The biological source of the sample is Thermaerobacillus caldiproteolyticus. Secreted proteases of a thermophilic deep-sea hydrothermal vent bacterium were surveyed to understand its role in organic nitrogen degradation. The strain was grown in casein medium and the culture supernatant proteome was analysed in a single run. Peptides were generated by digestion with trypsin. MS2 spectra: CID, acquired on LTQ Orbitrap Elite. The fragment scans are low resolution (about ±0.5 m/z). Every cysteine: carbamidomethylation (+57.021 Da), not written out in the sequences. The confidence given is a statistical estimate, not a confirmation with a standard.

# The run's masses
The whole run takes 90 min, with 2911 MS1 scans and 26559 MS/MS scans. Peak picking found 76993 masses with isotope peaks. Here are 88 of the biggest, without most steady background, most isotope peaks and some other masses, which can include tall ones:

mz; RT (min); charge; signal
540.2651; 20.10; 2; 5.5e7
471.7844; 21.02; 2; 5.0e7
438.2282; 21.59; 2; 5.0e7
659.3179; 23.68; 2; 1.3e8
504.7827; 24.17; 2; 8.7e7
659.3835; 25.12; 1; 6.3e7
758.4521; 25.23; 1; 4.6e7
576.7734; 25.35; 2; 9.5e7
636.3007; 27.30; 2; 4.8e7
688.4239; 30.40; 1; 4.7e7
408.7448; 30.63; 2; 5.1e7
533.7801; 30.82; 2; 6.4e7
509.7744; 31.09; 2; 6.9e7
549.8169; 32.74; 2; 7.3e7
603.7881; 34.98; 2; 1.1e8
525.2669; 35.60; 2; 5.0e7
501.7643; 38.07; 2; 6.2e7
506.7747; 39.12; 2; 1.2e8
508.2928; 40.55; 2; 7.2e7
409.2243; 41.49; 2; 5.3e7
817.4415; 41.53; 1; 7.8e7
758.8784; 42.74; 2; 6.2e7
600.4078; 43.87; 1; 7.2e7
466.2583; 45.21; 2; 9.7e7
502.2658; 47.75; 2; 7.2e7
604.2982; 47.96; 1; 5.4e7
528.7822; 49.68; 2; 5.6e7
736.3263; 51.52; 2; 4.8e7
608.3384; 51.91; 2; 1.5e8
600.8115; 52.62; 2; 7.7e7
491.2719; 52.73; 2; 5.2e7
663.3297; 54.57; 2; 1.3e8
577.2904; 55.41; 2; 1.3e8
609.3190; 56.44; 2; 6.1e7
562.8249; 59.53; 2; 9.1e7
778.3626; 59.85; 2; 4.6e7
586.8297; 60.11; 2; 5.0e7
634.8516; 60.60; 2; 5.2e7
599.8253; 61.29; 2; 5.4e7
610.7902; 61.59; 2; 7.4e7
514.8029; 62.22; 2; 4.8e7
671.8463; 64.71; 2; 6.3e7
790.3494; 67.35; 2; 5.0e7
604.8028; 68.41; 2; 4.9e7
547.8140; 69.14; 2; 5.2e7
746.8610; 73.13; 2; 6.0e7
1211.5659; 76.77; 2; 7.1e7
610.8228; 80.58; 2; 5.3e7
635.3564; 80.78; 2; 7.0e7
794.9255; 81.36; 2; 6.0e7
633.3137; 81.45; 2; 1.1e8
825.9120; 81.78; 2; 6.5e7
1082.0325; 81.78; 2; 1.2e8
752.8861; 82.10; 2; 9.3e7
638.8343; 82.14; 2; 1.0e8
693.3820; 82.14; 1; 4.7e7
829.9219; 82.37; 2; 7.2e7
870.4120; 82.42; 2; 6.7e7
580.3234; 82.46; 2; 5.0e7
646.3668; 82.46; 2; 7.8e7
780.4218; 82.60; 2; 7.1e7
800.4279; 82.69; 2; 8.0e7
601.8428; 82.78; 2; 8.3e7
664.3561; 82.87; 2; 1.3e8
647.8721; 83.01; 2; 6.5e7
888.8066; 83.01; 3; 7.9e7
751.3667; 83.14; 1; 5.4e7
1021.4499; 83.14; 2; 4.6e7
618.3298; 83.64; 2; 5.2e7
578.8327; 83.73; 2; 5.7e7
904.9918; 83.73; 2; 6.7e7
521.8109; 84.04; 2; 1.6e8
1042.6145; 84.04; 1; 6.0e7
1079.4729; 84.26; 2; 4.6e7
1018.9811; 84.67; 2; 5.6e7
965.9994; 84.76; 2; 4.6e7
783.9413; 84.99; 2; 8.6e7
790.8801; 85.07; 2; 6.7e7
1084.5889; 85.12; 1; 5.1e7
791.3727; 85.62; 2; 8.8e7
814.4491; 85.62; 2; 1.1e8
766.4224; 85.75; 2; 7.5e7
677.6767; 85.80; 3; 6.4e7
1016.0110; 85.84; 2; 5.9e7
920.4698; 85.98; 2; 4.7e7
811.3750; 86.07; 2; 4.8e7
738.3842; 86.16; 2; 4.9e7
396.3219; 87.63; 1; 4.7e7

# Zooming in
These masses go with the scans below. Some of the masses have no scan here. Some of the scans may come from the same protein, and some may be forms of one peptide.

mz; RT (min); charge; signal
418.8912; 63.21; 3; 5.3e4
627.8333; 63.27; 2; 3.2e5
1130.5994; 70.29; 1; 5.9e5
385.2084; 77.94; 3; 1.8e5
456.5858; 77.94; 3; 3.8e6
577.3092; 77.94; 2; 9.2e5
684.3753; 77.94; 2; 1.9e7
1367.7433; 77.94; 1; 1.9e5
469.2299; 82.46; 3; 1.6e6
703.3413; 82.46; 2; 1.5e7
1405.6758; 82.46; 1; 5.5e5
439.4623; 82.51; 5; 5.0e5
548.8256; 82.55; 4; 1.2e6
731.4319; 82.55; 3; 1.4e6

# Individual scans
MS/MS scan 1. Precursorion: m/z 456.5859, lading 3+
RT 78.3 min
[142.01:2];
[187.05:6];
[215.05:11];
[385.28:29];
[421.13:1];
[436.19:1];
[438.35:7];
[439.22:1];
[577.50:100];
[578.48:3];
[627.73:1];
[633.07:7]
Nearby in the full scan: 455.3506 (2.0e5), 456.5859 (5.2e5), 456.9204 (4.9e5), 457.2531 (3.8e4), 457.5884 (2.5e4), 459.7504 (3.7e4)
Match: ITPFDHIQLQR (0.60)
Peak assignments: y9²⁺ 577.50; y9³⁺ 385.28; b2 +IT 215.05; a2 187.05

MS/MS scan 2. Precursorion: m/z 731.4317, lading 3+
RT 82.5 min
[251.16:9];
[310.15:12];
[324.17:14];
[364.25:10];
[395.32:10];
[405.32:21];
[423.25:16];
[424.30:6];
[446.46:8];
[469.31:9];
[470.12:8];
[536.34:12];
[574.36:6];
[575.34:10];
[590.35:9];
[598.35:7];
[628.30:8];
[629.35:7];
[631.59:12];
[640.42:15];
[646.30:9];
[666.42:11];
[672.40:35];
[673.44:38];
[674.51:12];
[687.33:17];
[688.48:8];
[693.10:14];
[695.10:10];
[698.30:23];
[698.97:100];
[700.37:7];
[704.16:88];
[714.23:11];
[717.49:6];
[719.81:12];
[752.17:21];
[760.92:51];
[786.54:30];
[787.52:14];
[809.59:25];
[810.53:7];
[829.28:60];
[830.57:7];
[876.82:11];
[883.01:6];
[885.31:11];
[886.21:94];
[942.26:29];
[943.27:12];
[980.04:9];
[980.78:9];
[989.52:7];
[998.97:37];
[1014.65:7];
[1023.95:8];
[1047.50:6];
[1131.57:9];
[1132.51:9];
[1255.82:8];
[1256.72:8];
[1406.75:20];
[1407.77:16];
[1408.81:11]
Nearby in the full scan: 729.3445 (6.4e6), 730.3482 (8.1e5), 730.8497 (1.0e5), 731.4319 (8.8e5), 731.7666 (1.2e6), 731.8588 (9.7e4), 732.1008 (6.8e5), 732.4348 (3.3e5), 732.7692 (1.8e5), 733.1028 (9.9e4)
Match: VPLIIHIPGVTDKHPEVISK (0.99)
Peak assignments: y4 446.46; y5 +E 575.34; y6 +P 672.40; y8²⁺ +KH 469.31; y13 1406.75; y13²⁺ 704.16; y15²⁺ +HI 829.28; y16²⁺ +I 885.31; y17²⁺ +I 942.26; y18²⁺ +L 998.97; y18³⁺ 666.42; b3 +VPL 310.15; b4 +I 423.25; b5 +I 536.34; b6 +H 673.44; b7 +I 786.54; b12 1255.82; b18²⁺ 980.04; b19²⁺ +S 1023.95; y13-H2O²⁺ 695.10; y18-H2O²⁺ 989.52; b19-H2O²⁺ 1014.65; a4 395.32; b4-H2O or y7²⁺ 405.32; b14-H2O²⁺ or y14-NH3²⁺ 752.17; b14²⁺ or y14²⁺ 760.92; b15²⁺ or y7 809.59; b4 13C 424.30; b6 13C 674.51; b7 13C 787.52; y13 13C 1407.77

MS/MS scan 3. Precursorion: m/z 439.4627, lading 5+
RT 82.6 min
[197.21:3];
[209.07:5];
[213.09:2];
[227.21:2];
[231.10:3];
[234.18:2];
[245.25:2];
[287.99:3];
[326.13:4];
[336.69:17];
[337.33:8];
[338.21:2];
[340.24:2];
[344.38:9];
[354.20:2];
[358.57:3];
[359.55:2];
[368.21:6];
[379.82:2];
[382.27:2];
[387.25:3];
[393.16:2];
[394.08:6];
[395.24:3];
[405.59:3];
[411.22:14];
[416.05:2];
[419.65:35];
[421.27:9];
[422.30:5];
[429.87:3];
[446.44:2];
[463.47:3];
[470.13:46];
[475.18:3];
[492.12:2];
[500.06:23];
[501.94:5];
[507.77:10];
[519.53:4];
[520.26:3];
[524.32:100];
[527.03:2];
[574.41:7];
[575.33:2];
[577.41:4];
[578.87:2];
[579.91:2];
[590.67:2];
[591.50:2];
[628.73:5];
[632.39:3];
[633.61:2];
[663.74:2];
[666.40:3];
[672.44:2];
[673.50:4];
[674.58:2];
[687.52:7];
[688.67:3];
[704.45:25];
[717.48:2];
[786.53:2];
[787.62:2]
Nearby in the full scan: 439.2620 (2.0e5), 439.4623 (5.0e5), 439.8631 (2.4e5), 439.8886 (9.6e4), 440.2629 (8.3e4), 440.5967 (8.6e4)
Match: VPLIIHIPGVTDKHPEVISK via the M+1 peak (0.90)
Peak assignments: y4 446.44; y6²⁺ +PE 336.69; b2 +VP 197.21; b6 673.50; b14³⁺ or y14³⁺ 507.77; b6 13C 674.58

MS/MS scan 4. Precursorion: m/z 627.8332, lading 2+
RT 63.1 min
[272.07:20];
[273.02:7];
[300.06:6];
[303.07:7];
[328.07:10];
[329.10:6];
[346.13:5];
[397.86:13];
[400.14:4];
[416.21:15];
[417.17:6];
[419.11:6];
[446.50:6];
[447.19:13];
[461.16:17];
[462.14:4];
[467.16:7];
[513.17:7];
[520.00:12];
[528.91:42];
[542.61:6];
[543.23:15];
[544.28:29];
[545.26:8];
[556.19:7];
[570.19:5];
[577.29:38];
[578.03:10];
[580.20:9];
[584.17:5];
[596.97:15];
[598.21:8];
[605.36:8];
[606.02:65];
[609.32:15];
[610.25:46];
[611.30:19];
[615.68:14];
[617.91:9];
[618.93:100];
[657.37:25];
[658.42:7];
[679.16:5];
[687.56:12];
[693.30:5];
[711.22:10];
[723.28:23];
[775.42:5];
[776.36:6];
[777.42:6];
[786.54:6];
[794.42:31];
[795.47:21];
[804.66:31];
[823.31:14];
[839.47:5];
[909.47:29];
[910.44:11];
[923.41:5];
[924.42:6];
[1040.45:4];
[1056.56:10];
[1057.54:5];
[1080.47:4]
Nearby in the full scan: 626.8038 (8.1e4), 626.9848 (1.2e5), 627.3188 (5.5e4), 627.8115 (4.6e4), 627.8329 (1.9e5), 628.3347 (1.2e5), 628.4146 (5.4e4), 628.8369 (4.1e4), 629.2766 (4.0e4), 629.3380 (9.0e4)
Match: TPFDHIQLQR (0.99)
Peak assignments: y2 +QR 303.07; y3 +L 416.21; y4 +Q 544.28; y5 +I 657.37; y6 +H 794.42; y6²⁺ 397.86; y7 +D 909.47; y8 +F 1056.56; y8²⁺ 528.91; y9²⁺ +P 577.29; b3 +TPF 346.13; b4 +D 461.16; b6 +HI 711.22; b7 +Q 839.47; b9 +LQ 1080.47; y6-NH3 777.42; b3-H2O 328.07; b5-H2O 580.20; b6-H2O 693.30; a5 570.19; a8 924.42; parent-H2O²⁺ 618.93; b4 13C 462.14; y4 13C 545.26; y5 13C 658.42; y7 13C 910.44; y8 13C 1057.54

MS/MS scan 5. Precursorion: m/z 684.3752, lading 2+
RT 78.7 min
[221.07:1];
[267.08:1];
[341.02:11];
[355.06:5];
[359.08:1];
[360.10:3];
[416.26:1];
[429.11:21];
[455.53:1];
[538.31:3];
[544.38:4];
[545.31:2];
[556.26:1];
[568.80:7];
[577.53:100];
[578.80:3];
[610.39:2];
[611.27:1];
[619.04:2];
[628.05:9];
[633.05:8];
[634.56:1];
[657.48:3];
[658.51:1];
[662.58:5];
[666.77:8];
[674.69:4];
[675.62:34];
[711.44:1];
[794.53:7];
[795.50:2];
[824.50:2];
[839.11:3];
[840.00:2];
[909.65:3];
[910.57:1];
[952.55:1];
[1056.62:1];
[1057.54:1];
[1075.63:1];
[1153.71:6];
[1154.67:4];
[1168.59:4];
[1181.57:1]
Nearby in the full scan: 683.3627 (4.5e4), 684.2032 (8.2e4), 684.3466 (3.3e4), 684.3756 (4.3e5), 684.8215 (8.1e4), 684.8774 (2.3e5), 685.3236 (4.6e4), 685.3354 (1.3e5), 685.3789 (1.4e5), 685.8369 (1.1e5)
Against scan 4, this peptide measures about 113.08 Da heavier. Shared peaks include scan 4's y4, y5, y6, y7 and y9²⁺. Moved by the same mass: that scan's b6 to 824.50 (b7 here), b7 to 952.55 (b8 here).
Match: ITPFDHIQLQR (0.99)
Peak assignments: y4 544.38; y5 +I 657.48; y6 +H 794.53; y7 +D 909.65; y9 +PF 1153.71; y9²⁺ 577.53; y10²⁺ +T 628.05; b6 711.44; b7 +I 824.50; b8 +Q 952.55; parent-H2O²⁺ 675.62; y4 13C 545.31; y5 13C 658.51; y6 13C 795.50; y7 13C 910.57; y9 13C 1154.67

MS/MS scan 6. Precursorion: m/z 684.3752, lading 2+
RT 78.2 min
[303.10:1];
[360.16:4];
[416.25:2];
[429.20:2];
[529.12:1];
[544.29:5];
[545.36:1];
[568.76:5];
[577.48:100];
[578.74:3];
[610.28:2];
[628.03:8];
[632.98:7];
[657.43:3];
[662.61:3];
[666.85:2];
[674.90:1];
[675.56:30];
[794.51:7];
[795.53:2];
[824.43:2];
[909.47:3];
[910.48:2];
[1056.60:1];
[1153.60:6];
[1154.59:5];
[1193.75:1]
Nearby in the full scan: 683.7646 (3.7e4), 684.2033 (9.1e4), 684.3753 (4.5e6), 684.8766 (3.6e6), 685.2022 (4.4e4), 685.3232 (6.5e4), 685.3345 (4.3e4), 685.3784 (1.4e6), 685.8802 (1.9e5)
Same precursor as scan 5. Recurring here: scan 5's b7, y4, y5, y6, y7, y9, y9²⁺ and y10²⁺.
Match: ITPFDHIQLQR (0.99)
Peak assignments: y2 +QR 303.10; y3 +L 416.25; y4 +Q 544.29; y5 +I 657.43; y6 +H 794.51; y7 +D 909.47; y9 +PF 1153.60; y9²⁺ 577.48; y10²⁺ +T 628.03; b7 824.43; parent-H2O²⁺ 675.56; y4 13C 545.36; y6 13C 795.53; y7 13C 910.48; y9 13C 1154.59

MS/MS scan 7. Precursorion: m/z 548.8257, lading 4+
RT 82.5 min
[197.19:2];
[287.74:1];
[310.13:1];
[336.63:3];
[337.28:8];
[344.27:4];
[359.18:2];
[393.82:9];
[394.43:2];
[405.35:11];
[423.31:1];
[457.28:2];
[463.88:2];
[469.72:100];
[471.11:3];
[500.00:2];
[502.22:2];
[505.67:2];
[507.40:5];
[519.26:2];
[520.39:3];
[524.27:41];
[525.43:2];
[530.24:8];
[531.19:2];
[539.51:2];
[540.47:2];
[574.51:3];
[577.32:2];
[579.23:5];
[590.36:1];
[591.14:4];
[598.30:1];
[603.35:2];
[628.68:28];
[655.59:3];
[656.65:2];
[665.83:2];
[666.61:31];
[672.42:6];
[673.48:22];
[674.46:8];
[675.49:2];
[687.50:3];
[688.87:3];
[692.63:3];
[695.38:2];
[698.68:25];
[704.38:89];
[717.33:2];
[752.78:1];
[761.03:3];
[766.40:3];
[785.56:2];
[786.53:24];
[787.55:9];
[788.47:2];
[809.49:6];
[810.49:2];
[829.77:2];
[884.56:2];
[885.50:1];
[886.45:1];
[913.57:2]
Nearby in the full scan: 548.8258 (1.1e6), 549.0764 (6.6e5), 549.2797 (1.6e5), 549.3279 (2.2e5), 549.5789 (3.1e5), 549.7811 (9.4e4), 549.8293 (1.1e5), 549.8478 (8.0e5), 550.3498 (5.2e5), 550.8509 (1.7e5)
The same neutral mass as scan 2, at another charge and at about the same time. The peaks in common include scan 2's b6, b7, y6 and y13²⁺.
Match: VPLIIHIPGVTDKHPEVISK (0.99)
Peak assignments: y6 672.42; y13²⁺ 704.38; y19³⁺ 698.68; b6 673.48; b7 +I 786.53; b7²⁺ 393.82; b10²⁺ +PGV 520.39; b4-H2O or y7²⁺ 405.35; y13³⁺ or y8²⁺ 469.72; b12²⁺ or y17³⁺ 628.68; b6 13C 674.46; b7 13C 787.55

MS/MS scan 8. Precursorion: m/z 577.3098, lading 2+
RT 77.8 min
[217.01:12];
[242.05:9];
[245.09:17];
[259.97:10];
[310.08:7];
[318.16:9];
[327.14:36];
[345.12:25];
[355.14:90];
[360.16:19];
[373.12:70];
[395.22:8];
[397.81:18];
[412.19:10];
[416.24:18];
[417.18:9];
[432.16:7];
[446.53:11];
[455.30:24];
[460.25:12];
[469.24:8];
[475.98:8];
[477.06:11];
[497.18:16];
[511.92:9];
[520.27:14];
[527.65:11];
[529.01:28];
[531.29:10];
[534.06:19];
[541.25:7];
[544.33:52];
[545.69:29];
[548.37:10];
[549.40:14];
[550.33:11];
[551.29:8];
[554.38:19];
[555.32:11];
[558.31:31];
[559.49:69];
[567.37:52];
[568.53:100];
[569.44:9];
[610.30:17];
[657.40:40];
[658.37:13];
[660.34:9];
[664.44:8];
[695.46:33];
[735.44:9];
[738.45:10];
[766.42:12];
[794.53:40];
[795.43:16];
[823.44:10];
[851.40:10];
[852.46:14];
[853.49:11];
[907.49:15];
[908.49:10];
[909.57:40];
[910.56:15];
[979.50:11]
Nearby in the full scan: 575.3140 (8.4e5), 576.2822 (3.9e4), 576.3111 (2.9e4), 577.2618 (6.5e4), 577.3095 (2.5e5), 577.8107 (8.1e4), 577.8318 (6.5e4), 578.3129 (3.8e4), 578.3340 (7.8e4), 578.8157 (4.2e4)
Against scan 4, this peptide measures about 101.05 Da lighter. The peaks in common include that scan's y3, y4, y5, y6, y6²⁺, y7 and y8²⁺. Shifted by that mass: scan 4's b3 to 245.09 (b2 here), b4 to 360.16 (b3 here), b6 to 610.30 (b5 here), b7 to 738.45 (b6 here), b9 to 979.50 (b8 here).
Match: PFDHIQLQR (0.99)
Peak assignments: y3 +LQR 416.24; y4 +Q 544.33; y5 +I 657.40; y6 +H 794.53; y6²⁺ 397.81; y7 +D 909.57; y7²⁺ 455.30; y8²⁺ +F 529.01; b2 +PF 245.09; b3 +D 360.16; b4 +H 497.18; b5 +I 610.30; b6 +Q 738.45; b7 +L 851.40; b8 +Q 979.50; a4 469.24; parent-H2O²⁺ 568.53; y5 13C 658.37; y6 13C 795.43; y7 13C 910.56

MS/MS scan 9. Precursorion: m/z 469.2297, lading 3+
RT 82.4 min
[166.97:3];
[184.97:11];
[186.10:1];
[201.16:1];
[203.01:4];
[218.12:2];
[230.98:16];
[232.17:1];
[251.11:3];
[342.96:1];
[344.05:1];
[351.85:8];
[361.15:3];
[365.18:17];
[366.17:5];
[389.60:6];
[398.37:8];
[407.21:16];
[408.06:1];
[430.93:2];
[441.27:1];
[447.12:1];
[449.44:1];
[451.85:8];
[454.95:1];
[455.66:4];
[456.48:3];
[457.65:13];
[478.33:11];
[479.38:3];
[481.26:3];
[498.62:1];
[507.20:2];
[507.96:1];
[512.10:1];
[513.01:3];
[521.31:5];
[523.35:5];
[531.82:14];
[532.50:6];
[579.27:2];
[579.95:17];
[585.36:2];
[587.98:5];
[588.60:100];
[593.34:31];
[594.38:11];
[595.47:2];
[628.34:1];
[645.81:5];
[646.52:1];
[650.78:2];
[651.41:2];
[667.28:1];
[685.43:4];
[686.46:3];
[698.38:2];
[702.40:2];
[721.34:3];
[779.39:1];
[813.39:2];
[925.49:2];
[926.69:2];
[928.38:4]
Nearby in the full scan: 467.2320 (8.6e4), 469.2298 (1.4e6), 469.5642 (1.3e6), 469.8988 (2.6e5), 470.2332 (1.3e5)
Match: DDIHFGQDLFAK (0.99)
Peak assignments: y2 +AK 218.12; y3 +F 365.18; y4 +L 478.33; y5 +D 593.34; y6 +Q 721.34; y6²⁺ 361.15; y8 +FG 925.49; y9²⁺ +H 531.82; y10²⁺ +I 588.60; y11²⁺ +D 645.81; b2 +DD 230.98; b4 +IH 481.26; b6 +FG 685.43; b7 +Q 813.39; b7²⁺ 407.21; b8 +D 928.38; b9²⁺ +L 521.31; b7-H2O²⁺ 398.37; b8-H2O²⁺ 455.66; a2 203.01; y3 13C 366.17; y4 13C 479.38; y5 13C 594.38

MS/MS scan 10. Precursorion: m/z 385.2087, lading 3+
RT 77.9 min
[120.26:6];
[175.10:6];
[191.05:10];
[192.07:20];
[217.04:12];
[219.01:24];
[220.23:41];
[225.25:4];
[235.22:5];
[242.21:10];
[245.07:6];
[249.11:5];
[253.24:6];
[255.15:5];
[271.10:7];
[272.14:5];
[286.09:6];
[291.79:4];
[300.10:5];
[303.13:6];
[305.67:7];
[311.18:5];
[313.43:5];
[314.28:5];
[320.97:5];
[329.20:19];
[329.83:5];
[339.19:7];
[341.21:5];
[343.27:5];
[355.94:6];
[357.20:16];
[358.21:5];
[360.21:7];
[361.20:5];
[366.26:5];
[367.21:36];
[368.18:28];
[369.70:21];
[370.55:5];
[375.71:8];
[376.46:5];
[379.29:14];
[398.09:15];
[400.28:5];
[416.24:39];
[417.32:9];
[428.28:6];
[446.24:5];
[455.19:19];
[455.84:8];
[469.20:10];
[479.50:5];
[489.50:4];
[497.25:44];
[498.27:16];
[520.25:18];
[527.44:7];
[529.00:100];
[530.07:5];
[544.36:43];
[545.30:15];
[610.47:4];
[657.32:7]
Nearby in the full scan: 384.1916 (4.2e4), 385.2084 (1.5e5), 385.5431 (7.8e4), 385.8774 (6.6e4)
The same neutral mass as scan 8, in a different charge state and at about the same time. Recurring here: scan 8's b3, b4, b5, y3, y4, y6²⁺, y7²⁺ and y8²⁺.
Match: PFDHIQLQR (0.99)
Peak assignments: y1 +R 175.10; y2 +Q 303.13; y3 +L 416.24; y4 +Q 544.36; y5²⁺ +I 329.20; y6²⁺ +H 398.09; y7²⁺ +D 455.19; y8²⁺ +F 529.00; b2 +PF 245.07; b3 +D 360.21; b4 +H 497.25; b5 +I 610.47; b6²⁺ +Q 369.70; a2 217.04; parent-H2O³⁺ 379.29; y3 13C 417.32; b4 13C 498.27; y4 13C 545.30

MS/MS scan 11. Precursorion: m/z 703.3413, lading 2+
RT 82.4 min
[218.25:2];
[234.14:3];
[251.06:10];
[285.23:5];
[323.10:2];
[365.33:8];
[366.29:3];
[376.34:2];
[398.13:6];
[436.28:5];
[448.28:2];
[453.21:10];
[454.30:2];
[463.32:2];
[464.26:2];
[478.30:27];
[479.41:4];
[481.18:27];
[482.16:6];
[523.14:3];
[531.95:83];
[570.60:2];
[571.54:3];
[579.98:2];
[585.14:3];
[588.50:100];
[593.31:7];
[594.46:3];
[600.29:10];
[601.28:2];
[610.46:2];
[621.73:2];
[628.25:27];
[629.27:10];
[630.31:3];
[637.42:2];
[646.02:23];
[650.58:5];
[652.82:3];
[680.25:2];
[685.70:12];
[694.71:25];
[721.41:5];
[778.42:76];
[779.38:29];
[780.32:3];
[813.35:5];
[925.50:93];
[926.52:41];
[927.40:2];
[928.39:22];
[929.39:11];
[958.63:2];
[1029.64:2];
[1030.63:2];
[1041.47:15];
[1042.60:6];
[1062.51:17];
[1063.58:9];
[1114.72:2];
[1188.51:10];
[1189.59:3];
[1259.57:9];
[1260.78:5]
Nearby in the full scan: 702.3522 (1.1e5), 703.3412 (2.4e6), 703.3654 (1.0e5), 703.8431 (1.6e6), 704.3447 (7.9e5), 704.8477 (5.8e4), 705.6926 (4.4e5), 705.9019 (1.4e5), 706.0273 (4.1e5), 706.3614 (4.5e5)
The same neutral mass as scan 9, in a different charge state and at about the same time. The peaks in common include scan 9's y3, y4, y5, y6, y8, y9²⁺, y10²⁺ and y11²⁺.
Match: DDIHFGQDLFAK (0.99)
Peak assignments: y2 +AK 218.25; y3 +F 365.33; y4 +L 478.30; y5 +D 593.31; y6 +Q 721.41; y7 +G 778.42; y8 +F 925.50; y9 +H 1062.51; y9²⁺ 531.95; y10²⁺ +I 588.50; y11²⁺ +D 646.02; b4 481.18; b5 +F 628.25; b7 +GQ 813.35; b8 +D 928.39; b9 +L 1041.47; b10 +F 1188.51; b11 +A 1259.57; a4 453.21; a5 600.29; y4 13C 479.41; b4 13C 482.16; y5 13C 594.46; b5 13C 629.27; y7 13C 779.38; y8 13C 926.52; b8 13C 929.39; b9 13C 1042.60; y9 13C 1063.58; b10 13C 1189.59

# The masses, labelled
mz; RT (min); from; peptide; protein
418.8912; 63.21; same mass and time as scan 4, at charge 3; TPFDHIQLQR; Phosphoglycerol transferase MdoB-like AlkP superfamily enzyme (A0A7W0BWI9)
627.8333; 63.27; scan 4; TPFDHIQLQR; Phosphoglycerol transferase MdoB-like AlkP superfamily enzyme (A0A7W0BWI9)
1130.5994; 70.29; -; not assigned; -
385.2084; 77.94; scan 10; PFDHIQLQR; Phosphoglycerol transferase MdoB-like AlkP superfamily enzyme (A0A7W0BWI9)
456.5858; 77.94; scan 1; ITPFDHIQLQR (uncertain); Phosphoglycerol transferase MdoB-like AlkP superfamily enzyme (A0A7W0BWI9), if the peptide is right
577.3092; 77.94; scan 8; PFDHIQLQR; Phosphoglycerol transferase MdoB-like AlkP superfamily enzyme (A0A7W0BWI9)
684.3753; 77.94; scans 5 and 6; ITPFDHIQLQR; Phosphoglycerol transferase MdoB-like AlkP superfamily enzyme (A0A7W0BWI9)
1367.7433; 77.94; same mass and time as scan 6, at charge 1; ITPFDHIQLQR; Phosphoglycerol transferase MdoB-like AlkP superfamily enzyme (A0A7W0BWI9)
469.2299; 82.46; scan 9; DDIHFGQDLFAK; Phosphoglycerol transferase MdoB-like AlkP superfamily enzyme (A0A7W0BWI9)
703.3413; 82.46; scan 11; DDIHFGQDLFAK; Phosphoglycerol transferase MdoB-like AlkP superfamily enzyme (A0A7W0BWI9)
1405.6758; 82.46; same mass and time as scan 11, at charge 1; DDIHFGQDLFAK; Phosphoglycerol transferase MdoB-like AlkP superfamily enzyme (A0A7W0BWI9)
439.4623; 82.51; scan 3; VPLIIHIPGVTDKHPEVISK via the M+1 peak; Phosphoglycerol transferase MdoB-like AlkP superfamily enzyme (A0A7W0BWI9)
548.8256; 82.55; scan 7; VPLIIHIPGVTDKHPEVISK; Phosphoglycerol transferase MdoB-like AlkP superfamily enzyme (A0A7W0BWI9)
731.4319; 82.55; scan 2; VPLIIHIPGVTDKHPEVISK; Phosphoglycerol transferase MdoB-like AlkP superfamily enzyme (A0A7W0BWI9)

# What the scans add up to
- Scans 2, 3, 4, 5, 6, 7, 8, 9, 10 and 11: 5 peptides of Phosphoglycerol transferase MdoB-like AlkP superfamily enzyme (HNR31_000223, A0A7W0BWI9, Thermaerobacillus caldiproteolyticus). These scans cover residues 490-520 and 541-552 of its 619 residues. Scan 1 may belong here too.